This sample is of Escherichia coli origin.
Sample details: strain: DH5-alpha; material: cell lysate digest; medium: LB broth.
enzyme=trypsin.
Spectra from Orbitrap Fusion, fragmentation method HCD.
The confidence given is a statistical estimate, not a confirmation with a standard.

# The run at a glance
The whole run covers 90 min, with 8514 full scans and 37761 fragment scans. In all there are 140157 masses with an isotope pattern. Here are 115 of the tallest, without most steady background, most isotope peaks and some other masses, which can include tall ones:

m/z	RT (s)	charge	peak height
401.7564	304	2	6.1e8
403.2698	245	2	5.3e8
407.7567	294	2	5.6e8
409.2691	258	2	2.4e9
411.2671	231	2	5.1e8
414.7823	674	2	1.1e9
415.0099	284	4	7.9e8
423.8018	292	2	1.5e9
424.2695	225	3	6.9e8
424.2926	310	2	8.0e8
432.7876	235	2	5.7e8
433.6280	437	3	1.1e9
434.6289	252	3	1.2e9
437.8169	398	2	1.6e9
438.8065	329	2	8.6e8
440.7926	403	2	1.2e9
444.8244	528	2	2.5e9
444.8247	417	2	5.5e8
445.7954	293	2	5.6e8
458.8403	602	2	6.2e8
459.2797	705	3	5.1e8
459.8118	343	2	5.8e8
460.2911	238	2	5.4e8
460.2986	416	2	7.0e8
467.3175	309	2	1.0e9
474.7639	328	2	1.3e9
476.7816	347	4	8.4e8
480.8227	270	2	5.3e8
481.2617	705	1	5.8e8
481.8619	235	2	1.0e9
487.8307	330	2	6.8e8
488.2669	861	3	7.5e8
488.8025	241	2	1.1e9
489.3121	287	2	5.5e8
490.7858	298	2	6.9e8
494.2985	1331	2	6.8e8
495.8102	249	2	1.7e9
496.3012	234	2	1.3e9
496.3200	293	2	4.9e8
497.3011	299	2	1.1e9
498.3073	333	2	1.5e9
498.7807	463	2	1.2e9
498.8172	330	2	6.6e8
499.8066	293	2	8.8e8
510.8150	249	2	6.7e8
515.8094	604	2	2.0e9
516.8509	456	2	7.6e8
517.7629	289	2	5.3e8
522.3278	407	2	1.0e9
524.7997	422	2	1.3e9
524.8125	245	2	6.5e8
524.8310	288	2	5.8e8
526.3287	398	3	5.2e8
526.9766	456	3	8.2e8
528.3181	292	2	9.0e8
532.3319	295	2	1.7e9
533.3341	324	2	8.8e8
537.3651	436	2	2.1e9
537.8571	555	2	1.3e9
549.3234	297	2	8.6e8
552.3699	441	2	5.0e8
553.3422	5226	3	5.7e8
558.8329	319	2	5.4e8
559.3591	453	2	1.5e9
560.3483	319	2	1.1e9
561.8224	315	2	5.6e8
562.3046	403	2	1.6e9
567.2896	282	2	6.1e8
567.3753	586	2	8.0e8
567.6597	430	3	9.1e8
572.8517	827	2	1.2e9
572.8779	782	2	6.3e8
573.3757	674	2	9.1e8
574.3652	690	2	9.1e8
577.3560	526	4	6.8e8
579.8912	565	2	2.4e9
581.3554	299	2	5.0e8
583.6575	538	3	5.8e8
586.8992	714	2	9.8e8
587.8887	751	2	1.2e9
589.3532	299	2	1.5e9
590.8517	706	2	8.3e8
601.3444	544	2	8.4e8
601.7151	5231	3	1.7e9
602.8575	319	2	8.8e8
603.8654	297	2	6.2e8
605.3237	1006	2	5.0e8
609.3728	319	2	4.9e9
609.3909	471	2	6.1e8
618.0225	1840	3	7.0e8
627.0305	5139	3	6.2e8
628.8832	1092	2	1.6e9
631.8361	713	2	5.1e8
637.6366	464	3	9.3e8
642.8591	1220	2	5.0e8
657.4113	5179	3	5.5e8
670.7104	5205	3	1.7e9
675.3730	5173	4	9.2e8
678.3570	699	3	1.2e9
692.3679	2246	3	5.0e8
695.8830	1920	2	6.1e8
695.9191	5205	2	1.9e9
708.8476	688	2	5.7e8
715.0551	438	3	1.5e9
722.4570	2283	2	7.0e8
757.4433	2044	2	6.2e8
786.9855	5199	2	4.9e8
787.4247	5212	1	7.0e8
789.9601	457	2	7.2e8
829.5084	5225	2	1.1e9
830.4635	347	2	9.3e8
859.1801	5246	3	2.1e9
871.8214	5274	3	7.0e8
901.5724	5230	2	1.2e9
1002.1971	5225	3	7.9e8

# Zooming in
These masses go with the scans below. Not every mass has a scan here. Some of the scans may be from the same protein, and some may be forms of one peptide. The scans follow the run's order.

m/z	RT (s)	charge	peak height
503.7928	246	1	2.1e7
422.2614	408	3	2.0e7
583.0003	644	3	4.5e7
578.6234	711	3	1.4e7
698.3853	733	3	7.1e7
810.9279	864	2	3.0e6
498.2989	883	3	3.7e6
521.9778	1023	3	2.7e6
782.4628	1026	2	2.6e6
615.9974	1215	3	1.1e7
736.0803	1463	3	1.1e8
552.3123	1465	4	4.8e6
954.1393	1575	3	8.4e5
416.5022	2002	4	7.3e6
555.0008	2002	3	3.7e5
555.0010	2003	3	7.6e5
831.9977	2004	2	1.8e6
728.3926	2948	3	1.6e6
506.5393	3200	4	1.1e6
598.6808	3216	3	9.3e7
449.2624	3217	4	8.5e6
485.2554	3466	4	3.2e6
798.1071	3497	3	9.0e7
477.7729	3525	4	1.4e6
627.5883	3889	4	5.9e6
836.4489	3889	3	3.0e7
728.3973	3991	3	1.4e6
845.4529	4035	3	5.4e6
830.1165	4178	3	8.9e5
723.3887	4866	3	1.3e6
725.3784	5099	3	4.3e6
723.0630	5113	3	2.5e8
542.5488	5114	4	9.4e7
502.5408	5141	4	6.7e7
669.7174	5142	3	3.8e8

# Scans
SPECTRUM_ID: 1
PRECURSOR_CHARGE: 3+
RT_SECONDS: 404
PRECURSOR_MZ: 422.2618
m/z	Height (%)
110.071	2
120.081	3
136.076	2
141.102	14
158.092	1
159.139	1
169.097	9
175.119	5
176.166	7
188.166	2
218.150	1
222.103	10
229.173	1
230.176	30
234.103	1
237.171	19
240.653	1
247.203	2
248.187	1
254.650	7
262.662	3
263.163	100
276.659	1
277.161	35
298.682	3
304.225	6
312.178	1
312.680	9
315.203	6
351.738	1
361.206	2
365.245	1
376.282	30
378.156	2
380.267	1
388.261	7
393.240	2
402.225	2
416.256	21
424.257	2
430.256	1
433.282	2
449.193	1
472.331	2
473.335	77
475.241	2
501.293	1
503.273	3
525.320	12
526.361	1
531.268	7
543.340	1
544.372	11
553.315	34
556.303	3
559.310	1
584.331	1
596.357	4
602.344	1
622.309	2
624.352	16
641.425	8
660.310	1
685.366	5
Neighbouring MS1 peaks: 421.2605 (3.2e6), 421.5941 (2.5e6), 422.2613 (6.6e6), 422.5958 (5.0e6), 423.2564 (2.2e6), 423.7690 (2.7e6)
Fragment matches: y1 +K(tmt) (376.282), y2 +P (473.335), y2++ (237.171), y3 +A (544.372), y4 +P (641.425), b1 +(tmt)-W (416.256), b2 +H (553.315), b2++ (277.161), b3 +A (624.352), b3++ (312.680), b4++ +P (361.206), y3-H2O (526.361), a1 (388.261), a2 (525.320), a3 (596.357), int. AP-CO (141.102), int. AP (169.097), imm H (110.071)
Candidate: (tmt)-WHAPAPK(tmt) (near certain, 98%)
Protein: Glutamate decarboxylase beta (gadB, P69911) (or a close relative)

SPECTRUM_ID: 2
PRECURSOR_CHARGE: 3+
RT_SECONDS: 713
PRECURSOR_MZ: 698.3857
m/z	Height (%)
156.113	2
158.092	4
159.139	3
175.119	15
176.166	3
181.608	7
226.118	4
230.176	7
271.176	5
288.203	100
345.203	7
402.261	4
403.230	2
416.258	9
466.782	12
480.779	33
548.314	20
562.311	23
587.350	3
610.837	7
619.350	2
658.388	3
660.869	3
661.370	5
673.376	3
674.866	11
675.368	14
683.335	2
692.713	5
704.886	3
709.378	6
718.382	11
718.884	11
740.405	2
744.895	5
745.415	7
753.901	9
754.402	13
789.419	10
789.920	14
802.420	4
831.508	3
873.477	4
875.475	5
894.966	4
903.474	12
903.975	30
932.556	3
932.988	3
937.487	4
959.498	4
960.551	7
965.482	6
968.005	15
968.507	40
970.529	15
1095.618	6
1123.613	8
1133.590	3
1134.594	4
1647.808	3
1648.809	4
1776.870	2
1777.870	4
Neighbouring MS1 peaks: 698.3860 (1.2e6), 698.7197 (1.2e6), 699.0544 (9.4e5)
Fragment matches: y1 +R (175.119), y2 +L (288.203), y3 +D (403.230), y5 +AI (587.350), y6 +A (658.388), y7 +S (745.415), y8 +Q (873.477), y9 +P (970.529), y10 +Y (1133.590), b1 +(tmt)-D (345.203), b3 +K(tmt)E (831.508), b3++ (416.258), b4 +E (960.551), b4++ (480.779), b5 +Y (1123.613), b5++ (562.311), b6++ +P (610.837), b7++ +Q (674.866), b8++ +S (718.382), b9++ +A (753.901), b10++ +A (789.419), b12++ +ID (903.474), y1-NH3 (158.092), y2-NH3 (271.176), b8-H2O++ (709.378), b9-H2O++ (744.895), b12-NH3++ (894.966), a4 (932.556), a5 (1095.618), prec-NH3+++ (692.713), int. PQ (226.118), b7++ isotope (675.368), b8++ isotope (718.884), b9++ isotope (754.402), b10++ isotope (789.920)
Candidate: (tmt)-DK(tmt)EEYPQSAAIDLR (near certain, 99%)
Protein: Glutamate decarboxylase beta (gadB, P69911) (or a close relative)

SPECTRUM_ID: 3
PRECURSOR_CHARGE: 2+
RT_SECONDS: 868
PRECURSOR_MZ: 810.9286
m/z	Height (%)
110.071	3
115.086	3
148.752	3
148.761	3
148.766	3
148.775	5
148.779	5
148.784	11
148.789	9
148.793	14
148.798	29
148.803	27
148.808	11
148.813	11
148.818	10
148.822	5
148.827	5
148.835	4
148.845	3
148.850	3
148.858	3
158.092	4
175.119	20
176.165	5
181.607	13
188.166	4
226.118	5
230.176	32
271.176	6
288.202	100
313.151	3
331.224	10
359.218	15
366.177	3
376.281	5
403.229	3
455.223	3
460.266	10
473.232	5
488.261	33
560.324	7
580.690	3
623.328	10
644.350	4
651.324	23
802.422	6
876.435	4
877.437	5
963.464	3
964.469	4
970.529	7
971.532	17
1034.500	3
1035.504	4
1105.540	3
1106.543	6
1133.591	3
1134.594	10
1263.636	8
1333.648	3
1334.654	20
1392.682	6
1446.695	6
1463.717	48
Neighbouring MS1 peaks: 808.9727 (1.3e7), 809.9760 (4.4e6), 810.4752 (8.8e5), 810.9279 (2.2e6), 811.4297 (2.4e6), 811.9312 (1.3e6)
Compared with scan 2, the neutral mass is about 472.29 Da lighter. The peaks in common include that scan's y1, y2, y3, y9 and y10. Shifted by that mass: scan 2's b3 to 359.218 (b1 here), b4 to 488.261 (b2 here), b5 to 651.324 (b3 here).
Fragment matches: y1 +R (175.119), y2 +L (288.202), y3 +D (403.229), y9 (970.529), y10 +Y (1133.591), b1 +(tmt)-E (359.218), b2 +E (488.261), b3 +Y (651.324), b5 +PQ (876.435), b6 +S (963.464), b7 +A (1034.500), b8 +A (1105.540), b10 +ID (1333.648), y1-NH3 (158.092), y2-NH3 (271.176), a1 (331.224), a2 (460.266), a3 (623.328), prec-NH3++ (802.422), int. PQ (226.118), int. PQS (313.151), int. PQSAA (455.223), b6 isotope (964.469), b7 isotope (1035.504)
Candidate: (tmt)-EEYPQSAAIDLR (near certain, 99%)
Protein: Glutamate decarboxylase beta (gadB, P69911) (or a close relative)

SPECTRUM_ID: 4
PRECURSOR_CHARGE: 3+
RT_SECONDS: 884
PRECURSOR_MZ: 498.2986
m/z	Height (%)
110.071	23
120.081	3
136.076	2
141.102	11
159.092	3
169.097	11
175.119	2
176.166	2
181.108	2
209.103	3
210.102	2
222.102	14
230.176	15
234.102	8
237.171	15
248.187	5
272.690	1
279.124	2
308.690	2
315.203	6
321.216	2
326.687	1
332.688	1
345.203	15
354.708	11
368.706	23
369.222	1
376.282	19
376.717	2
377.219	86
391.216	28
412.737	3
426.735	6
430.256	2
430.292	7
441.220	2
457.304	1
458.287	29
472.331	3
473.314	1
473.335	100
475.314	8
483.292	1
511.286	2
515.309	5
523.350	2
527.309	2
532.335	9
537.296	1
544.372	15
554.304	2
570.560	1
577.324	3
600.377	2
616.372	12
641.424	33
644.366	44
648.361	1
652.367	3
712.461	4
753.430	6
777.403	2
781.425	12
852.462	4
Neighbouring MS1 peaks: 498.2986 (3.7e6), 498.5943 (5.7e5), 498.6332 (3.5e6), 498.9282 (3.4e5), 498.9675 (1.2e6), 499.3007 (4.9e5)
Against scan 1, this peptide measures about 228.11 Da heavier. The peaks in common include scan 1's y1, y2, y2++, y3 and y4. Shifted by that mass, divided by the ion's charge: scan 1's b1 to 644.366 (b3 here), b2 to 781.425 (b4 here), b2++ to 391.216 (b4++ here), b3 to 852.462 (b5 here), b3++ to 426.735 (b5++ here).
Fragment matches: y1 +K(tmt) (376.282), y2 +P (473.335), y2++ (237.171), y3 +A (544.372), y3++ (272.690), y4 +P (641.424), y4++ (321.216), y5 +A (712.461), b1 +(tmt)-D (345.203), b2 +L (458.287), b3 +W (644.366), b4 +H (781.425), b4++ (391.216), b5 +A (852.462), b5++ (426.735), a2 (430.292), a3 (616.372), a4 (753.430), int. AP-CO (141.102), int. AP (169.097), int. HA-CO (181.108), int. HA (209.103), imm H (110.071), imm W (159.092)
Candidate: (tmt)-DLWHAPAPK(tmt) (near certain, 99%)
Protein: Glutamate decarboxylase beta (gadB, P69911) (or a close relative)

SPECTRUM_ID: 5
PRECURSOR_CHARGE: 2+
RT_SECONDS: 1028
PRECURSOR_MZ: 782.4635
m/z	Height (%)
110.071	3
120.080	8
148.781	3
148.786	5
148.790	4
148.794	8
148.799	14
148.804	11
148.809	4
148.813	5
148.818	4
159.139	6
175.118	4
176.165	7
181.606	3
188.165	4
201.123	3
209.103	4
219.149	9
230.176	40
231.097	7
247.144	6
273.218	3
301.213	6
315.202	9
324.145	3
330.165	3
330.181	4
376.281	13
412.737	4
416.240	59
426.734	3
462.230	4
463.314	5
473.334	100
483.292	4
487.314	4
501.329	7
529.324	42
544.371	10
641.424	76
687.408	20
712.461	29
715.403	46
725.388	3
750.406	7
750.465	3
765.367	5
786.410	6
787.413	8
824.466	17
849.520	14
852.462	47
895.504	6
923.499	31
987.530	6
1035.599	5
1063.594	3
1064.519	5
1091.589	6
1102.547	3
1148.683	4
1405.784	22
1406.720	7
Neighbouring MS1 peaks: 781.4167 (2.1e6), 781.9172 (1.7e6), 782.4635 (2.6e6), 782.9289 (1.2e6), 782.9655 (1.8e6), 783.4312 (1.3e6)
Compared with scan 4, this peptide measures about 71.04 Da heavier. Recurring here: that scan's y1, y2, y3, y4 and y5. Moved by the same mass, divided by the ion's charge: scan 4's b1 to 416.240 (b2 here), b2 to 529.324 (b3 here), b3 to 715.403 (b4 here), b4 to 852.462 (b5 here), b4++ to 426.734 (b5++ here).
Fragment matches: y1 +K(tmt) (376.281), y2 +P (473.334), y3 +A (544.371), y4 +P (641.424), y5 +A (712.461), y6 +H (849.520), y7 +W (1035.599), y8 +L (1148.683), b1 +(tmt)-A (301.213), b2 +D (416.240), b3 +L (529.324), b4 +W (715.403), b5 +H (852.462), b5++ (426.734), b6 +A (923.499), b8 +PA (1091.589), a1 (273.218), a3 (501.329), a4 (687.408), a5 (824.466), a6 (895.504), a8 (1063.594), int. HA (209.103), imm H (110.071)
Candidate: (tmt)-ADLWHAPAPK(tmt) (near certain, 99%)
Protein: Glutamate decarboxylase beta (gadB, P69911) (or a close relative)

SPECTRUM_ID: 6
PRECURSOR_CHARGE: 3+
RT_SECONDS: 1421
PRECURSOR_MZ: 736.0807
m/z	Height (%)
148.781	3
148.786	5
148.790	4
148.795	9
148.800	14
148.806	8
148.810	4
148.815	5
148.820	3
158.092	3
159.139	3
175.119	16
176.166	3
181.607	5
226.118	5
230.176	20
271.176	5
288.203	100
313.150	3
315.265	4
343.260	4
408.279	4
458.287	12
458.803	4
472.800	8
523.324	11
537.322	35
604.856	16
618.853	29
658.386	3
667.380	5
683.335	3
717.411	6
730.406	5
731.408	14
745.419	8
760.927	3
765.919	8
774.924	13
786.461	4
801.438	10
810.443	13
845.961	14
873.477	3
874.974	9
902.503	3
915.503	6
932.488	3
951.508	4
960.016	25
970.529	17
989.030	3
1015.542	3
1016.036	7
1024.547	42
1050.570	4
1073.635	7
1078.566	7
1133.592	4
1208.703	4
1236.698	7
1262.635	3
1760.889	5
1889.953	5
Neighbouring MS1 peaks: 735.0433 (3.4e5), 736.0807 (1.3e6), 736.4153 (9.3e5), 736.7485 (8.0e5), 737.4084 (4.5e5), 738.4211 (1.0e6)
Against scan 2, this peptide measures about 113.08 Da heavier. Recurring here: scan 2's y1, y2, y6, y7, y8, y9 and y10. Moved by the same mass, divided by the ion's charge: scan 2's b1 to 458.287 (b2 here), b3++ to 472.800 (b4++ here), b4 to 1073.635 (b5 here), b4++ to 537.322 (b5++ here), b5 to 1236.698 (b6 here).
Fragment matches: y1 +R (175.119), y2 +L (288.203), y6 (658.386), y7 +S (745.419), y8 +Q (873.477), y9 +P (970.529), y10 +Y (1133.592), y11 +E (1262.635), y13++ +K(tmt)E (874.974), y14++ +D (932.488), b1 +(tmt)-I (343.260), b2 +D (458.287), b3++ +K(tmt) (408.279), b4++ +E (472.800), b5 +E (1073.635), b5++ (537.322), b6 +Y (1236.698), b6++ (618.853), b7++ +P (667.380), b8++ +Q (731.408), b9++ +S (774.924), b10++ +A (810.443), b11++ +A (845.961), b12++ +I (902.503), b13++ +D (960.016), y1-NH3 (158.092), y2-NH3 (271.176), b9-H2O++ (765.919), b10-H2O++ (801.438), b13-NH3++ (951.508), a1 (315.265), a6 (1208.703), prec-NH3+++ (730.406), int. PQ (226.118), int. PQS (313.150)
Candidate: (tmt)-IDK(tmt)EEYPQSAAIDLR (near certain, 99%)
Protein: Glutamate decarboxylase beta (gadB, P69911) (or a close relative)

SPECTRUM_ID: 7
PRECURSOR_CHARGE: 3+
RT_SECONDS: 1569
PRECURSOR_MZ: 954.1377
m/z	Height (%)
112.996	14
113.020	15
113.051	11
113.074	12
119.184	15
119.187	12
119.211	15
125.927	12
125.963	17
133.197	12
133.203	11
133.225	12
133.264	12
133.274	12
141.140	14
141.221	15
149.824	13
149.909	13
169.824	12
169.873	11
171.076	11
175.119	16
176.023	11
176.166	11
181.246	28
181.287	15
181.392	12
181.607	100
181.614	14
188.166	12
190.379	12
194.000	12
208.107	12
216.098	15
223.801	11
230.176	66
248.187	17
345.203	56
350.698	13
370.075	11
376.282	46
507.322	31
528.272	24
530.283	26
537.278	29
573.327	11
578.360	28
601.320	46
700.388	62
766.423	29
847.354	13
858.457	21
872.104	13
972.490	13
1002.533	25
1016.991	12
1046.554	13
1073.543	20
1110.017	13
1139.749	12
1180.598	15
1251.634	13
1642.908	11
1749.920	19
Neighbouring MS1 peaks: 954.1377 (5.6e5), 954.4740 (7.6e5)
Fragment matches: y1 +K(tmt) (376.282), y2 +M (507.322), y3 +A (578.360), y5 +GM (766.423), b1 +(tmt)-N(deam) (345.203), b3 +GQ (530.283), b4 +A (601.320), b5 +V (700.388), b7 +GT (858.457), b8 +N (972.490), b9 +T (1073.543), a4 (573.327)
Candidate: (tmt)-N(deam)GQAVGTNTIGSSEAC(cam)M(ox)LGGMAMK(tmt) (very likely, 85%); alternatively other (long shot, 15%)
Protein: Glutamate decarboxylase beta (gadB, P69911) (or a close relative)

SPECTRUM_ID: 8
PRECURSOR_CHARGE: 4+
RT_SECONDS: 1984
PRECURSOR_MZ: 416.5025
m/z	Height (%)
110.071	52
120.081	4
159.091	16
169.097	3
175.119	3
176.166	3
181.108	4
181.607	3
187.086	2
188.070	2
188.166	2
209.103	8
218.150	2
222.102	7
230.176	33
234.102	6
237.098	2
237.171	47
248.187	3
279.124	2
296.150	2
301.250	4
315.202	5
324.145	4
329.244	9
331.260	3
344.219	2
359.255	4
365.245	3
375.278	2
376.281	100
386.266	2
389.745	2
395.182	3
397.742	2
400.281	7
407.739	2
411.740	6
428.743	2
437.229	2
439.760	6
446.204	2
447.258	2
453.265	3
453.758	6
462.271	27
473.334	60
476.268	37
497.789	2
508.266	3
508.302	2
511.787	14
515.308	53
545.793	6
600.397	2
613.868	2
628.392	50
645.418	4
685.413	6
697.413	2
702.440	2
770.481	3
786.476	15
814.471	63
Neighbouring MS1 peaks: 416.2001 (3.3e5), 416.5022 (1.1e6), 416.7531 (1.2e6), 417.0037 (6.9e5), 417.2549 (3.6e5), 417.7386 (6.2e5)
Against scan 5, this peptide measures about 99.07 Da heavier. The peaks in common include that scan's y1 and y2. Moved by the same mass, divided by the ion's charge: that scan's b1 to 400.281 (b2 here), b2 to 515.308 (b3 here), b3 to 628.392 (b4 here), b4 to 814.471 (b5 here), b5++ to 476.268 (b6++ here).
Fragment matches: y1 +K(tmt) (376.281), y2 +P (473.334), y2++ (237.171), b1 +(tmt)-V (329.244), b2 +A (400.281), b3 +D (515.308), b4 +L (628.392), b5 +W (814.471), b6++ +H (476.268), b7++ +A (511.787), y1-NH3 (359.255), a1 (301.250), a4 (600.397), a5 (786.476), imm H (110.071), imm W (159.091)
Candidate: (tmt)-VADLWHAPAPK(tmt) (near certain, 99%)
Protein: Glutamate decarboxylase beta (gadB, P69911) (or a close relative)

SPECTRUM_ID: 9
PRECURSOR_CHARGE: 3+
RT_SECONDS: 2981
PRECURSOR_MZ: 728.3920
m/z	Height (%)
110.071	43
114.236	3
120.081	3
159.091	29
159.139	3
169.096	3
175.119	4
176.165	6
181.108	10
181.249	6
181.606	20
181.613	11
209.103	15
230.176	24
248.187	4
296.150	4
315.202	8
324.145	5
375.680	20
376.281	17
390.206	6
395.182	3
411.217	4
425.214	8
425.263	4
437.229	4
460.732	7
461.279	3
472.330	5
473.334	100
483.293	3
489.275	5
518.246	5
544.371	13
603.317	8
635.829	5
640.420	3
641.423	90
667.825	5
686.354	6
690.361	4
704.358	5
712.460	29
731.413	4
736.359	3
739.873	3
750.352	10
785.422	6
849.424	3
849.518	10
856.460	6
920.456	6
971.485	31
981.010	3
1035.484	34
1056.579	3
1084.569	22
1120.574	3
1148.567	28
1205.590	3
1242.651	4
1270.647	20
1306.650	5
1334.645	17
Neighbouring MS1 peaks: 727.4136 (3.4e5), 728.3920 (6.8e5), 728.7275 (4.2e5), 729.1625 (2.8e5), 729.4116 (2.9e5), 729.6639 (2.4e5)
Compared with scan 8, the neutral mass is about 520.17 Da heavier. The peaks in common include scan 8's y1 and y2. Moved by the same mass: that scan's b1 to 849.424 (b5 here), b2 to 920.456 (b6 here), b3 to 1035.484 (b7 here), b4 to 1148.567 (b8 here), b5 to 1334.645 (b9 here).
Fragment matches: y1 +K(tmt) (376.281), y2 +P (473.334), y3 +A (544.371), y4 +P (641.423), y5 +A (712.460), y6 +H (849.518), y6++ (425.263), b1 +(tmt)-C(cam) (390.206), b2 +V (489.275), b3 +N (603.317), b4 +M(ox) (750.352), b5 +V (849.424), b6 +A (920.456), b7 +D (1035.484), b8 +L (1148.567), b9 +W (1334.645), b10++ +H (736.359), b4-CH4SO (686.354), b5-CH4SO (785.422), b6-CH4SO (856.460), b7-CH4SO (971.485), b8-CH4SO (1084.569), b9-CH4SO (1270.647), a2 (461.279), a8 (1120.574), a9 (1306.650), int. AP (169.096), int. HA-CO (181.108), int. HA (209.103), int. WH-CO (296.150), int. WH (324.145), int. WHA (395.182), int. LWH (437.229), imm H (110.071), imm W (159.091)
Candidate: (tmt)-C(cam)VNM(ox)VADLWHAPAPK(tmt) (near certain, 99%)
Protein: Glutamate decarboxylase beta (gadB, P69911) (or a close relative)

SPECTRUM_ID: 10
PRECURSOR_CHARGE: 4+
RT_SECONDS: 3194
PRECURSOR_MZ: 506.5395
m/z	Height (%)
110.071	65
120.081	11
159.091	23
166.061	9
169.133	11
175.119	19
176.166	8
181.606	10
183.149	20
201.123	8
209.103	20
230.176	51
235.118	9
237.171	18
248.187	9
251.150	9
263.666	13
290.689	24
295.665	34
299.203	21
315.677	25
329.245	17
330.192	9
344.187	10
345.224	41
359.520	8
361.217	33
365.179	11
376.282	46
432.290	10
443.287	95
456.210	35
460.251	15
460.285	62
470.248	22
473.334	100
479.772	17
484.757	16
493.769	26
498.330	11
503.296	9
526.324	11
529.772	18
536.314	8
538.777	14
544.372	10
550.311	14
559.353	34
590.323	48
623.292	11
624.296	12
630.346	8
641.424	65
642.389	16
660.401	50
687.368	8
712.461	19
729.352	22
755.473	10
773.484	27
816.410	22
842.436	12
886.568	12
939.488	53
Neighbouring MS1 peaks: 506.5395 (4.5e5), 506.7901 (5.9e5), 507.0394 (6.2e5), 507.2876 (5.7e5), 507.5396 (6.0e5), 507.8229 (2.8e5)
Compared with scan 9, this peptide measures about 160.03 Da lighter. Shared peaks include that scan's y1, y2, y3, y4 and y5. Shifted by that mass: that scan's b2 to 329.245 (b1 here), b3 to 443.287 (b2 here), b4 to 590.323 (b3 here).
Fragment matches: y1 +K(tmt) (376.282), y2 +P (473.334), y2++ (237.171), y3 +A (544.372), y4 +P (641.424), y5 +A (712.461), b1 +(tmt)-V (329.245), b2 +N (443.287), b3 +M(ox) (590.323), b3-CH4SO (526.324), imm H (110.071), imm W (159.091)
Candidate: (tmt)-VNM(ox)VADLWHAPAPK(tmt) (near certain, 99%)
Protein: Glutamate decarboxylase beta (gadB, P69911) (or a close relative)

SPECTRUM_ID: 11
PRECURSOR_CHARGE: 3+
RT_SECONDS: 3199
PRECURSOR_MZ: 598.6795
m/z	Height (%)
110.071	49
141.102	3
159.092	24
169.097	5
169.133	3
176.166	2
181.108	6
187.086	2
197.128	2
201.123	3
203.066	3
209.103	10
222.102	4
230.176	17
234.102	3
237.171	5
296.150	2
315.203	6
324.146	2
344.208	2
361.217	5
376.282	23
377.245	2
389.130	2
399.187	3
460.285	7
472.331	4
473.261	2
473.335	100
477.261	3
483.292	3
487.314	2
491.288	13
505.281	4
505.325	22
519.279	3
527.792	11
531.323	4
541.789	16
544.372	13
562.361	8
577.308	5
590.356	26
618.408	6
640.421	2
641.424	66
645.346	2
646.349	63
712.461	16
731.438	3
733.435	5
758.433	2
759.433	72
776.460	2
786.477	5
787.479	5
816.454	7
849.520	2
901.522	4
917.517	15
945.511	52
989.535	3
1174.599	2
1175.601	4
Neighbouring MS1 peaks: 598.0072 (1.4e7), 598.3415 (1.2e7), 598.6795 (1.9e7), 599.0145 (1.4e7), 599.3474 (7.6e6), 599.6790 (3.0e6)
Compared with scan 8, this peptide measures about 131.04 Da heavier. Recurring here: that scan's y1, y2 and y2++. Shifted by that mass: scan 8's b1 to 460.285 (b2 here), b2 to 531.323 (b3 here), b3 to 646.349 (b4 here), b4 to 759.433 (b5 here), b5 to 945.511 (b6 here).
Fragment matches: y1 +K(tmt) (376.282), y2 +P (473.335), y2++ (237.171), y3 +A (544.372), y4 +P (641.424), y5 +A (712.461), y6 +H (849.520), b1 +(tmt)-M (361.217), b2 +V (460.285), b3 +A (531.323), b4 +D (646.349), b5 +L (759.433), b6 +W (945.511), b7++ +H (541.789), b8++ +A (577.308), a5 (731.438), a6 (917.517), int. AP-CO (141.102), int. AP (169.097), int. HA-CO (181.108), int. HA (209.103), imm H (110.071), imm W (159.092)
Candidate: (tmt)-MVADLWHAPAPK(tmt) (near certain, 99%)
Protein: Glutamate decarboxylase beta (gadB, P69911) (or a close relative)

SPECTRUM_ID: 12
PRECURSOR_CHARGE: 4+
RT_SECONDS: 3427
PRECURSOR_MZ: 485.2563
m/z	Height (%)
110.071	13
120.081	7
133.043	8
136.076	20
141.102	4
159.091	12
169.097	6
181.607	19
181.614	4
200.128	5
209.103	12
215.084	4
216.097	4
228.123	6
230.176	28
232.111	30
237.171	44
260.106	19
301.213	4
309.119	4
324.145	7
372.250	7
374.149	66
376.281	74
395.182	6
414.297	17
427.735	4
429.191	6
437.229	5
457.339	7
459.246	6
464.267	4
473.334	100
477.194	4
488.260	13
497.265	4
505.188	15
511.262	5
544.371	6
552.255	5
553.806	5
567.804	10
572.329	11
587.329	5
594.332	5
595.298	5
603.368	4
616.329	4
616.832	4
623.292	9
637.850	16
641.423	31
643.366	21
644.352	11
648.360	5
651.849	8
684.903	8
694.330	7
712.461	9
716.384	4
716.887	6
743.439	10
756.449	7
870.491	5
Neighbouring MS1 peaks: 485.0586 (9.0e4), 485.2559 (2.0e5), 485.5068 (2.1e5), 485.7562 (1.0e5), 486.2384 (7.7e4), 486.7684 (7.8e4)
Against scan 11, the neutral mass is about 143.98 Da heavier. Shared peaks include that scan's y1, y2, y2++, y3, y4 and y5. Moved by the same mass: scan 11's b1 to 505.188 (b4 here).
Fragment matches: y1 +K(tmt) (376.281), y2 +P (473.334), y2++ (237.171), y3 +A (544.371), y4 +P (641.423), y5 +A (712.461), b2 +C(cam)V (260.106), b3 +N (374.149), b4 +M (505.188), a1 (133.043), a2 (232.111), int. AP-CO (141.102), int. AP (169.097), int. HA (209.103), imm H (110.071), imm W (159.091)
Candidate: C(cam)VNMVADLWHAPAPK(tmt) (near certain, 99%)
Protein: Glutamate decarboxylase beta (gadB, P69911) (or a close relative)

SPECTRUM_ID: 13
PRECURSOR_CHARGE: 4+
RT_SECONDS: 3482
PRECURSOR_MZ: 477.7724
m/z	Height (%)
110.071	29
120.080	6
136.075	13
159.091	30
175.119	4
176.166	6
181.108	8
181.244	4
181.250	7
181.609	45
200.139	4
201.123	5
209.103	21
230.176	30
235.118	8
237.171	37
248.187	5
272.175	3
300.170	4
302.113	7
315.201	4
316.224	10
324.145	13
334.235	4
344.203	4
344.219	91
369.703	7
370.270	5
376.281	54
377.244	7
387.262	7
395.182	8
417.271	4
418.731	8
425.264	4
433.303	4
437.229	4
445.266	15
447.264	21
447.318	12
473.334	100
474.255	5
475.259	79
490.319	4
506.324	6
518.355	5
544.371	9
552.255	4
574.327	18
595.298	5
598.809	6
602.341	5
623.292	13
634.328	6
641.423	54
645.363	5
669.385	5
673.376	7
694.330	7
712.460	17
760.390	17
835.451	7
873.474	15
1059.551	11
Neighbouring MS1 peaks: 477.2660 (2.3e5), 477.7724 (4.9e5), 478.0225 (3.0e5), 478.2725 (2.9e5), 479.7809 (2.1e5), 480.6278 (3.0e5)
Compared with scan 12, this peptide measures about 29.94 Da lighter. The peaks in common include scan 12's y1, y2, y2++, y3, y4 and y5. Shifted by that mass: that scan's b3 to 344.219 (b1 here), b4 to 475.259 (b2 here).
Fragment matches: y1 +K(tmt) (376.281), y2 +P (473.334), y2++ (237.171), y3 +A (544.371), y4 +P (641.423), y5 +A (712.460), y6++ +H (425.264), b1 +(tmt)-N (344.219), b2 +M (475.259), b3 +V (574.327), b4 +A (645.363), b5 +D (760.390), b6 +L (873.474), b7 +W (1059.551), b8++ +H (598.809), b9++ +A (634.328), a1 (316.224), a2 (447.264), int. HA-CO (181.108), int. HA (209.103), imm H (110.071), imm W (159.091)
Candidate: (tmt)-NMVADLWHAPAPK(tmt) (near certain, 99%)
Protein: Glutamate decarboxylase beta (gadB, P69911) (or a close relative)

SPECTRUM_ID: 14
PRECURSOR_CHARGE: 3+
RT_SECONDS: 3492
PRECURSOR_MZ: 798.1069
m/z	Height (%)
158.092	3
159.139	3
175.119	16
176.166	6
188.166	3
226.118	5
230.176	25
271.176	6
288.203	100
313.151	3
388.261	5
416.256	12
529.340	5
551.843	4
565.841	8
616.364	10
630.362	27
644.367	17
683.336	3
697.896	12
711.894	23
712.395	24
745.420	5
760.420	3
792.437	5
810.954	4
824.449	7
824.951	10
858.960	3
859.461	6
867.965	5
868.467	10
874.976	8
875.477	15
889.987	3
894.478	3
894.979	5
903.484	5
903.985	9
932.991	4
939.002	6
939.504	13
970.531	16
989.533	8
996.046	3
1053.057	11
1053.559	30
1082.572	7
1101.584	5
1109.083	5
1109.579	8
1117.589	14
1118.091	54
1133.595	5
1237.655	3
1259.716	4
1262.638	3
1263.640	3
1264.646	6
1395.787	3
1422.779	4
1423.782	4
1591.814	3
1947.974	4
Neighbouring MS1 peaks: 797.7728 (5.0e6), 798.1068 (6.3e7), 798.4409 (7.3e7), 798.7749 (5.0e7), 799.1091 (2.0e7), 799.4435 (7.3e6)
Compared with scan 6, the neutral mass is about 186.08 Da heavier. Shared peaks include that scan's y1, y2, y7, y9, y10, y11 and y13++. Moved by the same mass, divided by the ion's charge: that scan's b1 to 529.340 (b2 here), b2 to 644.367 (b3 here), b4++ to 565.841 (b5++ here), b5 to 1259.716 (b6 here), b5++ to 630.362 (b6++ here).
Fragment matches: y1 +R (175.119), y2 +L (288.203), y7 (745.420), y9 +PQ (970.531), y10 +Y (1133.595), y11 +E (1262.638), y13++ +K(tmt)E (874.976), b1 +(tmt)-W (416.256), b2 +I (529.340), b3 +D (644.367), b5++ +K(tmt)E (565.841), b6 +E (1259.716), b6++ (630.362), b7 +Y (1422.779), b7++ (711.894), b8++ +P (760.420), b9++ +Q (824.449), b10++ +S (867.965), b11++ +A (903.484), b12++ +A (939.002), b14++ +ID (1053.057), b15++ +L (1109.579), y1-NH3 (158.092), y2-NH3 (271.176), b10-H2O++ (858.960), b10-NH3++ (859.461), b11-H2O++ (894.478), b11-NH3++ (894.979), a1 (388.261), a3 (616.364), prec-NH3+++ (792.437), int. PQ (226.118), int. PQS (313.151), b7++ isotope (712.395), b9++ isotope (824.951), b10++ isotope (868.467), y13++ isotope (875.477), b11++ isotope (903.985), b12++ isotope (939.504), y11 isotope (1263.640), b7 isotope (1423.782)
Candidate: (tmt)-WIDK(tmt)EEYPQSAAIDLR (near certain, 99%)
Protein: Glutamate decarboxylase beta (gadB, P69911) (or a close relative)

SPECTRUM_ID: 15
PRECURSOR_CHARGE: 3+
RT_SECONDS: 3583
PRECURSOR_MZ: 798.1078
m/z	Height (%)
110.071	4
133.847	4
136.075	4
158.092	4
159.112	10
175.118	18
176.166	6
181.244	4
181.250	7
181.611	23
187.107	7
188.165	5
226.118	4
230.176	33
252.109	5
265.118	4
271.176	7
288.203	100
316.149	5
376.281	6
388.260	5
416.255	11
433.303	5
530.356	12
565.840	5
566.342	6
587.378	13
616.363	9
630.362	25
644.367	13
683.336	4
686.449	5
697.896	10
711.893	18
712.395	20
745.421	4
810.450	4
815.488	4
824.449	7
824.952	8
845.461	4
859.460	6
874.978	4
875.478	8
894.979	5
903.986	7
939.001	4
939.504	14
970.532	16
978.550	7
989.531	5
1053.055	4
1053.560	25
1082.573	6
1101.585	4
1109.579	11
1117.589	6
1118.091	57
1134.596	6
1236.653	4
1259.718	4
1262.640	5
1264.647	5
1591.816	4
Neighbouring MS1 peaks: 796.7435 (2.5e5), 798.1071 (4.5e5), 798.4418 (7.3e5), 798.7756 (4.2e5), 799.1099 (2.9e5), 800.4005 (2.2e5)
The same precursor as scan 14, but 2 min later. Recurring here: scan 14's b14++, b15++, y1, y2, y7, y9, y11 and y13++.
Fragment matches: y1 +R (175.118), y2 +L (288.203), y7 (745.421), y9 +PQ (970.532), y11 +EY (1262.640), y13++ +K(tmt)E (874.978), b1 +(tmt)-W (416.255), b3 +ID (644.367), b5++ +K(tmt)E (565.840), b6 +E (1259.718), b6++ (630.362), b7++ +Y (711.893), b9++ +PQ (824.449), b12++ +SAA (939.001), b14++ +ID (1053.055), b15++ +L (1109.579), y1-NH3 (158.092), y2-NH3 (271.176), b10-NH3++ (859.460), b11-NH3++ (894.979), a1 (388.260), a3 (616.363), int. PQ (226.118), imm Y (136.075), b5++ isotope (566.342), b7++ isotope (712.395), b9++ isotope (824.952), y13++ isotope (875.478)
Candidate: (tmt)-WIDK(tmt)EEYPQSAAIDLR (near certain, 99%)
Protein: Glutamate decarboxylase beta (gadB, P69911) (or a close relative)

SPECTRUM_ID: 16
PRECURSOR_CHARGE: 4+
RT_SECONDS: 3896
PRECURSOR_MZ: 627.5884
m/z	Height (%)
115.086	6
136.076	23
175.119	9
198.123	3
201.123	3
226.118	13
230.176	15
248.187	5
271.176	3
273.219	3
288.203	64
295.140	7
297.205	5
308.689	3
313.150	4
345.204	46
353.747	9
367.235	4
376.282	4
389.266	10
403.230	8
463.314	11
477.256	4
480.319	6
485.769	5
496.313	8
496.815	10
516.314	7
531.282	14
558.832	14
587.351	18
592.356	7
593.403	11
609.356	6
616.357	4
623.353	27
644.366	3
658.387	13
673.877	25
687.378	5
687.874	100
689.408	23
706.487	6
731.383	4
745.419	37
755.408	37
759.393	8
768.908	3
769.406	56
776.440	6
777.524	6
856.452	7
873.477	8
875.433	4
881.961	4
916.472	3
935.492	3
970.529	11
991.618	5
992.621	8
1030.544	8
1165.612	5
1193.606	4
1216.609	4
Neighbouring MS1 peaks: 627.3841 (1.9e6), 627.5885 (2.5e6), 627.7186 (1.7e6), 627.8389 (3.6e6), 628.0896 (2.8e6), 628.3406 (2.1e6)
Against scan 15, this peptide measures about 115.02 Da heavier. Shared peaks include scan 15's y1, y2, y7 and y9. Shifted by that mass, divided by the ion's charge: that scan's b1 to 531.282 (b2 here), b3 to 759.393 (b4 here), b5++ to 623.353 (b6++ here), b6++ to 687.874 (b7++ here), b7++ to 769.406 (b8++ here).
Fragment matches: y1 +R (175.119), y2 +L (288.203), y3 +D (403.230), y4 +I (516.314), y5 +A (587.351), y6 +A (658.387), y7 +S (745.419), y8 +Q (873.477), y9 +P (970.529), y9++ (485.769), b2 +(tmt)-N(deam)W (531.282), b3 +I (644.366), b4 +D (759.393), b5++ +K(tmt) (558.832), b6++ +E (623.353), b7++ +E (687.874), b8++ +Y (769.406), b10++ +PQ (881.961), y2-NH3 (271.176), y8-NH3 (856.452), y9-NH3++ (477.256), b11-H2O++ (916.472), int. PQ-CO (198.123), int. PQ (226.118), int. PQS-H2O (295.140), int. PQS (313.150), imm Y (136.076)
Candidate: (tmt)-N(deam)WIDK(tmt)EEYPQSAAIDLR (near certain, 99%)
Protein: Glutamate decarboxylase beta (gadB, P69911) (or a close relative)

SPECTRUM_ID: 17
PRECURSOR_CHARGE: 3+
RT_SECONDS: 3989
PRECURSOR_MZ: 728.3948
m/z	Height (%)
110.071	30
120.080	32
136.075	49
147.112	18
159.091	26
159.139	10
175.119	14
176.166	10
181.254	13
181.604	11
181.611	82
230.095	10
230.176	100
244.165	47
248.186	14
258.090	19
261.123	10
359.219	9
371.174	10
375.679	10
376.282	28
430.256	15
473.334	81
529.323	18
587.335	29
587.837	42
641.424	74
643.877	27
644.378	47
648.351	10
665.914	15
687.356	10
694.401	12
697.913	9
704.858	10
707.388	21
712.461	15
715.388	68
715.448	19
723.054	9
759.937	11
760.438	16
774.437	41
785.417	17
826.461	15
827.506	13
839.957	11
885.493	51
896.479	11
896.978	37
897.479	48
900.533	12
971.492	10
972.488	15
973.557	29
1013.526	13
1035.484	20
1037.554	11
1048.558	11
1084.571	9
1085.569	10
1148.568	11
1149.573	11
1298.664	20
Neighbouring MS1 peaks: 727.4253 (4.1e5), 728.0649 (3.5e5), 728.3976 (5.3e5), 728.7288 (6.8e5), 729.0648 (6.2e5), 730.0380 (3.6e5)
Same precursor as scan 9, but 17 min later. Recurring here: that scan's b7, b8, y1, y2, y4 and y5.
Fragment matches: y1 +K(tmt) (376.282), y2 +P (473.334), y4 +PA (641.424), y5 +A (712.461), y14++ (897.479), b7 (1035.484), b8 +L (1148.568), b7-CH4SO (971.492), b8-CH4SO (1084.571), imm H (110.071), imm W (159.091), b8-CH4SO isotope (1085.569), b8 isotope (1149.573)
Candidate: (tmt)-C(cam)VNM(ox)VADLWHAPAPK(tmt) (near certain, 99%)
Protein: Glutamate decarboxylase beta (gadB, P69911) (or a close relative)

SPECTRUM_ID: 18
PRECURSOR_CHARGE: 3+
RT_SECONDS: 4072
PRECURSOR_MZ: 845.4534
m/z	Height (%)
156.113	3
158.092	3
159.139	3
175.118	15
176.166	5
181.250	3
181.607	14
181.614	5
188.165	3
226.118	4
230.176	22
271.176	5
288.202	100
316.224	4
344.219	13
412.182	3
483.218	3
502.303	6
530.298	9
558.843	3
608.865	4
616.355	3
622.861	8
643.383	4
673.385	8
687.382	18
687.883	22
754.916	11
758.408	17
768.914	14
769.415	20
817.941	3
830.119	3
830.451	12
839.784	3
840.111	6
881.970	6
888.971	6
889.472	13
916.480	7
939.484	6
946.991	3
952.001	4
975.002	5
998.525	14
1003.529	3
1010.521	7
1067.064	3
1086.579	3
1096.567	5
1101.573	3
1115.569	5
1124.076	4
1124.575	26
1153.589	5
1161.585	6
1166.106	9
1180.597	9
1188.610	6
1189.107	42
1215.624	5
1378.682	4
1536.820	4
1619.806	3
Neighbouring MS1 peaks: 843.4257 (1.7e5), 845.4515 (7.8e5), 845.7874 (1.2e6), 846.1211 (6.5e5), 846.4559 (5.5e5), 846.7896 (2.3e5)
Against scan 15, the neutral mass is about 142.04 Da heavier. The peaks in common include that scan's y1 and y2. Shifted by that mass, divided by the ion's charge: that scan's b14++ to 1124.076 (b15++ here), b15++ to 1180.597 (b16++ here).
Fragment matches: y1 +R (175.118), y2 +L (288.202), y9 (998.525), y10 +Y (1161.585), y13++ +K(tmt)EE (888.971), b1 +(tmt)-N (344.219), b2 +W (530.298), b3 +I (643.383), b4 +D (758.408), b6++ +K(tmt)E (622.861), b7++ +E (687.382), b8 +Y (1536.820), b8++ (768.914), b15++ (1124.076), b16++ +L (1180.597), y1-NH3 (158.092), y2-NH3 (271.176), b15-NH3++ (1115.569), a1 (316.224), a2 (502.303), prec-NH3+++ (839.784), int. PQ (226.118), int. K(tmt)EE (616.355), b7++ isotope (687.883), b8++ isotope (769.415)
Candidate: (tmt)-NWIDK(tmt)EEYPQS(fo)AAIDLR (likely, 80%); alternatively other (long shot, 20%)
Protein: Glutamate decarboxylase beta (gadB, P69911) (or a close relative), if the peptide is right

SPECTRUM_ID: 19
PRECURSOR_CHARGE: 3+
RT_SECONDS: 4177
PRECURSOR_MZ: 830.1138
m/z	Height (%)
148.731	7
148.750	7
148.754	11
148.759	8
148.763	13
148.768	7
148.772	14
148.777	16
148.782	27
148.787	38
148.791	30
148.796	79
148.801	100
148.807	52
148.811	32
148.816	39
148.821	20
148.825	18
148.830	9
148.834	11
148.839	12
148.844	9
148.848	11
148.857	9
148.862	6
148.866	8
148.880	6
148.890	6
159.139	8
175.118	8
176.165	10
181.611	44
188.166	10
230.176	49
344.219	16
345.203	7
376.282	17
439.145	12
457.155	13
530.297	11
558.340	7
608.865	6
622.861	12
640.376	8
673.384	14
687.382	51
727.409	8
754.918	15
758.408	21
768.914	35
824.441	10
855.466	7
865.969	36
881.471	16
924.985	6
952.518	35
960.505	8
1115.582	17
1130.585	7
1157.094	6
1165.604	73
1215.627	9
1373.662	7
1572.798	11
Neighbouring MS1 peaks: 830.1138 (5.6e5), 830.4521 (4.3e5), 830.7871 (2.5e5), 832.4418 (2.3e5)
Fragment matches: y1 +R (175.118), y6 (640.376), y7 +S (727.409), y8 +Q (855.466), y9 +P (952.518), y10 +Y (1115.582), y12 +EE (1373.662), y13++ +K(tmt) (865.969), b1 +(tmt)-N (344.219), b2 +W (530.297), b4 +ID (758.408), b5++ +K(tmt) (558.340), b6++ +E (622.861), b7++ +E (687.382), b8++ +Y (768.914), b10++ +PQ (881.471), b11++ +S (924.985), b12++ +A (960.505), prec-NH3+++ (824.441)
Candidate: (tmt)-NWIDK(tmt)EEYPQSAAID(-h2o)LR (very likely, 85%); alternatively other (long shot, 15%)
Protein: Glutamate decarboxylase beta (gadB, P69911) (or a close relative)

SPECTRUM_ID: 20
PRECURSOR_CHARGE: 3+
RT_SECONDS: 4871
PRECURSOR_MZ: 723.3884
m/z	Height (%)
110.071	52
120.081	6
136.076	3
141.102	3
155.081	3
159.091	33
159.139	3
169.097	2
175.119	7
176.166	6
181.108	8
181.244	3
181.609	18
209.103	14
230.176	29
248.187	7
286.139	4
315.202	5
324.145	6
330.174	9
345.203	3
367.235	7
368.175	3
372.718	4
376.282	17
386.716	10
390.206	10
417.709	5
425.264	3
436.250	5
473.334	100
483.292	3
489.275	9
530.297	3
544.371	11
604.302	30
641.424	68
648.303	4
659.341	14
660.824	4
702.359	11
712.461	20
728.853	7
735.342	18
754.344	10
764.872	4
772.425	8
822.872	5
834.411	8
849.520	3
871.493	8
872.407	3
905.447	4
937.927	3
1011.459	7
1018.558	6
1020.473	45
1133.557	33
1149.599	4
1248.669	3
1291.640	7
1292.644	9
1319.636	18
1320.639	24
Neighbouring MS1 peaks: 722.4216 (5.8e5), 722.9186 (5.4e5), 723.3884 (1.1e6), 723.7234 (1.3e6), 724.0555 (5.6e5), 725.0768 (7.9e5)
Against scan 12, the neutral mass is about 230.15 Da heavier. The peaks in common include scan 12's y1, y2, y3, y4 and y5. Moved by the same mass: that scan's b3 to 604.302, b4 to 735.342.
Fragment matches: y1 +K(tmt) (376.282), y2 +P (473.334), y3 +A (544.371), y4 +P (641.424), y5 +A (712.461), y6 +H (849.520), y6++ (425.264), b1 +(tmt)-C(cam) (390.206), b2 +V (489.275), b3 +N(deam) (604.302), b4 +M (735.342), b5 +V (834.411), b6 +A (905.447), b7 +D (1020.473), b8 +L (1133.557), b9 +W (1319.636), b10++ +H (728.853), y7-NH3 (1018.558), a9 (1291.640), int. AP-CO (141.102), int. AP (169.097), int. HA-CO (181.108), int. HA (209.103), int. VAD (286.139), int. WH (324.145), imm H (110.071), imm W (159.091), a9 isotope (1292.644), b9 isotope (1320.639)
Candidate: (tmt)-C(cam)VN(deam)MVADLWHAPAPK(tmt) (near certain, 99%)
Protein: Glutamate decarboxylase beta (gadB, P69911) (or a close relative)

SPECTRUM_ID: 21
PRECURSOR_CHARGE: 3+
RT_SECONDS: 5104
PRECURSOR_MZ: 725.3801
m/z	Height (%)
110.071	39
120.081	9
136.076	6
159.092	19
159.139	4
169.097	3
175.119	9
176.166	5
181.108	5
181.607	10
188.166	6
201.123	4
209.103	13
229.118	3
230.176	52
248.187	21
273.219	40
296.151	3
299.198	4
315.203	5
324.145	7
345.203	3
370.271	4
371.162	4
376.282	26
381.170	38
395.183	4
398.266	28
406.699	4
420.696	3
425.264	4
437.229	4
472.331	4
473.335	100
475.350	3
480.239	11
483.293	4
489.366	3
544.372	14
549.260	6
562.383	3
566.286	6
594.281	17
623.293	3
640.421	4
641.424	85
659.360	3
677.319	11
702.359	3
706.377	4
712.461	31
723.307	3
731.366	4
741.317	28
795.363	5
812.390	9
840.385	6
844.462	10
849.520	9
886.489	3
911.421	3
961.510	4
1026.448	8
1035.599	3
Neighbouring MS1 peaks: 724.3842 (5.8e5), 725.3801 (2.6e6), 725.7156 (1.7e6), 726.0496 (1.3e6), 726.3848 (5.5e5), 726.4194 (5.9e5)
Relative to scan 9, the neutral mass is about 9.04 Da lighter. Shared peaks include that scan's y1, y2, y3, y4, y5, y6 and y6++. Shifted by that mass: that scan's b1 to 381.170, b2 to 480.239, b3 to 594.281, b4 to 741.317, b5 to 840.385.
Fragment matches: y1 +K(tmt) (376.282), y2 +P (473.335), y3 +A (544.372), y4 +P (641.424), y5 +A (712.461), y6 +H (849.520), y6++ (425.264), y7 +W (1035.599), b1 +(tmt)-C(triox) (381.170), b2 +V (480.239), b3 +N (594.281), b4 +M(ox) (741.317), b5 +V (840.385), b6 +A (911.421), b7 +D (1026.448), y10-NH3++ (659.360), b4-CH4SO (677.319), b4-H2O (723.307), a3 (566.286), a5 (812.390), int. AP (169.097), int. HA-CO (181.108), int. DL-CO (201.123), int. HA (209.103), int. DL (229.118), int. WH-CO (296.151), int. WH (324.145), int. WHA (395.183), imm H (110.071), imm W (159.092)
Candidate: (tmt)-C(triox)VNM(ox)VADLWHAPAPK(tmt) (very likely, 90%)
Protein: Glutamate decarboxylase beta (gadB, P69911) (or a close relative)

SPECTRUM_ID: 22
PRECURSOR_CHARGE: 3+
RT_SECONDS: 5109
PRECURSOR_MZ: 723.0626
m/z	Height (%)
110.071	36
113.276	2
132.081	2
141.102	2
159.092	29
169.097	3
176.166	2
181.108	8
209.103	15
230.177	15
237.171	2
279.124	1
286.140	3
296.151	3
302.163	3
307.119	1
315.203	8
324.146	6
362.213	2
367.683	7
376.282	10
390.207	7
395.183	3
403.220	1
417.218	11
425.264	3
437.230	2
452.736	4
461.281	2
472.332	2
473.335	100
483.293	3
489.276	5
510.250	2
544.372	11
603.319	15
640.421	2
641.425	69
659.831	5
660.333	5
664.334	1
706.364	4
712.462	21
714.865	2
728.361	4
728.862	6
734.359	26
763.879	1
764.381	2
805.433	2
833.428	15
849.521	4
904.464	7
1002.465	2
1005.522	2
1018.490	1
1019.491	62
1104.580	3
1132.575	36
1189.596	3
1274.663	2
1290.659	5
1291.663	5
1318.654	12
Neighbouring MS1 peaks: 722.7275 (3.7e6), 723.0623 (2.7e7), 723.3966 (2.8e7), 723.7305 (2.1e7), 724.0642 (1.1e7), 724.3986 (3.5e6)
Against scan 12, this peptide measures about 229.17 Da heavier. The peaks in common include that scan's y1, y2, y2++, y3, y4 and y5. Shifted by that mass: scan 12's b2 to 489.276, b3 to 603.319, b4 to 734.359.
Fragment matches: y1 +K(tmt) (376.282), y2 +P (473.335), y2++ (237.171), y3 +A (544.372), y4 +P (641.425), y5 +A (712.462), y6 +H (849.521), y6++ (425.264), b1 +(tmt)-C(cam) (390.207), b2 +V (489.276), b3 +N (603.319), b4 +M (734.359), b5 +V (833.428), b6 +A (904.464), b7 +D (1019.491), b8 +L (1132.575), b9 +W (1318.654), b10++ +H (728.361), b11++ +A (763.879), b7-NH3 (1002.465), a1 (362.213), a2 (461.281), a4 (706.364), a5 (805.433), a8 (1104.580), a9 (1290.659), int. AP-CO (141.102), int. AP (169.097), int. HA-CO (181.108), int. HA (209.103), int. VAD (286.140), int. WH-CO (296.151), int. WH (324.146), int. WHA (395.183), int. LWH (437.230), imm H (110.071), imm W (159.092), b10++ isotope (728.862), b11++ isotope (764.381), a9 isotope (1291.663)
Candidate: (tmt)-C(cam)VNMVADLWHAPAPK(tmt) (near certain, 99%)
Protein: Glutamate decarboxylase beta (gadB, P69911) (or a close relative)

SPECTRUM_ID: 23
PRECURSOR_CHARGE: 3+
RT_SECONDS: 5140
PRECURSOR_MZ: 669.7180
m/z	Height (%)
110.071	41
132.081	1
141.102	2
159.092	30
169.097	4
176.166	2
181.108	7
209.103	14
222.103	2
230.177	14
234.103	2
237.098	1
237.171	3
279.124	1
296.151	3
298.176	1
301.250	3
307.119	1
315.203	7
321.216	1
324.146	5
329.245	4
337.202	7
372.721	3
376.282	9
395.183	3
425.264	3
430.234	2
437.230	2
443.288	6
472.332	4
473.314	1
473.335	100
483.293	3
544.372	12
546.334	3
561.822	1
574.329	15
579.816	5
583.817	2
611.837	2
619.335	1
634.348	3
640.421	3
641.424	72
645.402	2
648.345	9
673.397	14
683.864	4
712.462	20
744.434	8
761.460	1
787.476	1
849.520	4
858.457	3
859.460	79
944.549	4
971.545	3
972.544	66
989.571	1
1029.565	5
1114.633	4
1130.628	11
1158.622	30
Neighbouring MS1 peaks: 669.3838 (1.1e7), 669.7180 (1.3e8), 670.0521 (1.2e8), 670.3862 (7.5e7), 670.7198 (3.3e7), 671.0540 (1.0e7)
Compared with scan 10, this peptide measures about 16.00 Da lighter. Recurring here: that scan's b1, b2, y1, y2, y2++, y3, y4 and y5. Moved by the same mass: that scan's b3 to 574.329.
Fragment matches: y1 +K(tmt) (376.282), y2 +P (473.335), y2++ (237.171), y3 +A (544.372), y4 +P (641.424), y4++ (321.216), y5 +A (712.462), y6 +H (849.520), y6++ (425.264), b1 +(tmt)-V (329.245), b2 +N (443.288), b3 +M (574.329), b4 +V (673.397), b5 +A (744.434), b6 +D (859.460), b7 +L (972.544), b8 +W (1158.622), b9++ +H (648.345), b10++ +A (683.864), a1 (301.250), a3 (546.334), a4 (645.402), a7 (944.549), a8 (1130.628), int. AP-CO (141.102), int. AP (169.097), int. HA-CO (181.108), int. HA (209.103), int. WH-CO (296.151), int. WH (324.146), imm H (110.071), imm W (159.092)
Candidate: (tmt)-VNMVADLWHAPAPK(tmt) (near certain, 99%)
Protein: Glutamate decarboxylase beta (gadB, P69911) (or a close relative)

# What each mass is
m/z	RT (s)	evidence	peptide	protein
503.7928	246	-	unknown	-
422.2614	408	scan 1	(tmt)-WHAPAPK(tmt)	gadB (or a close relative)
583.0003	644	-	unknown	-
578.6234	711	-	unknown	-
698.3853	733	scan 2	(tmt)-DK(tmt)EEYPQSAAIDLR	gadB (or a close relative)
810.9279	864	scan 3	(tmt)-EEYPQSAAIDLR	gadB (or a close relative)
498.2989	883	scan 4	(tmt)-DLWHAPAPK(tmt)	gadB (or a close relative)
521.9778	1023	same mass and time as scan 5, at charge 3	(tmt)-ADLWHAPAPK(tmt)	gadB (or a close relative)
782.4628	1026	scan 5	(tmt)-ADLWHAPAPK(tmt)	gadB (or a close relative)
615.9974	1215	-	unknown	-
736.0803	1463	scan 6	(tmt)-IDK(tmt)EEYPQSAAIDLR	gadB (or a close relative)
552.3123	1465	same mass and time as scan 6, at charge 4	(tmt)-IDK(tmt)EEYPQSAAIDLR	gadB (or a close relative)
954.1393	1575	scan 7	(tmt)-N(deam)GQAVGTNTIGSSEAC(cam)M(ox)LGGMAMK(tmt)	gadB (or a close relative)
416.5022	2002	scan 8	(tmt)-VADLWHAPAPK(tmt)	gadB (or a close relative)
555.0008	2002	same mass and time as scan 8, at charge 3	(tmt)-VADLWHAPAPK(tmt)	gadB (or a close relative)
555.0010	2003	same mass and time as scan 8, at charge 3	(tmt)-VADLWHAPAPK(tmt)	gadB (or a close relative)
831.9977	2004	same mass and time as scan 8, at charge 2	(tmt)-VADLWHAPAPK(tmt)	gadB (or a close relative)
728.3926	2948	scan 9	(tmt)-C(cam)VNM(ox)VADLWHAPAPK(tmt)	gadB (or a close relative)
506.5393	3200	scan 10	(tmt)-VNM(ox)VADLWHAPAPK(tmt)	gadB (or a close relative)
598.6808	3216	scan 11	(tmt)-MVADLWHAPAPK(tmt)	gadB (or a close relative)
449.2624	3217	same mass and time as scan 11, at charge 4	(tmt)-MVADLWHAPAPK(tmt)	gadB (or a close relative)
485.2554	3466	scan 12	C(cam)VNMVADLWHAPAPK(tmt)	gadB (or a close relative)
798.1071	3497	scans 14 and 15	(tmt)-WIDK(tmt)EEYPQSAAIDLR	gadB (or a close relative)
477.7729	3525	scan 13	(tmt)-NMVADLWHAPAPK(tmt)	gadB (or a close relative)
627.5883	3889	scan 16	(tmt)-N(deam)WIDK(tmt)EEYPQSAAIDLR	gadB (or a close relative)
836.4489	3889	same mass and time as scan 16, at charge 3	(tmt)-N(deam)WIDK(tmt)EEYPQSAAIDLR	gadB (or a close relative)
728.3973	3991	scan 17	(tmt)-C(cam)VNM(ox)VADLWHAPAPK(tmt)	gadB (or a close relative)
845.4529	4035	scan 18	(tmt)-NWIDK(tmt)EEYPQS(fo)AAIDLR (uncertain)	gadB (or a close relative), if the peptide is right
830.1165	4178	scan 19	(tmt)-NWIDK(tmt)EEYPQSAAID(-h2o)LR	gadB (or a close relative)
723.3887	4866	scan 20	(tmt)-C(cam)VN(deam)MVADLWHAPAPK(tmt)	gadB (or a close relative)
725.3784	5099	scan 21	(tmt)-C(triox)VNM(ox)VADLWHAPAPK(tmt)	gadB (or a close relative)
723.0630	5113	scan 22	(tmt)-C(cam)VNMVADLWHAPAPK(tmt)	gadB (or a close relative)
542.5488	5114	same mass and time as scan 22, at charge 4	(tmt)-C(cam)VNMVADLWHAPAPK(tmt)	gadB (or a close relative)
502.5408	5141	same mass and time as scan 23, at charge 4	(tmt)-VNMVADLWHAPAPK(tmt)	gadB (or a close relative)
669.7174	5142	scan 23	(tmt)-VNMVADLWHAPAPK(tmt)	gadB (or a close relative)

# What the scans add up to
- Scans 1, 2, 3, 4, 5, 6, 7, 8, 9, 10, 11, 12, 13, 14, 15, 16, 17, 19, 20, 21, 22 and 23: 14 peptides of Glutamate decarboxylase beta (gadB, P69911). These scans cover residues 83-138 of its 466 residues. Each could also come from a close relative. Scan 18 may belong here too.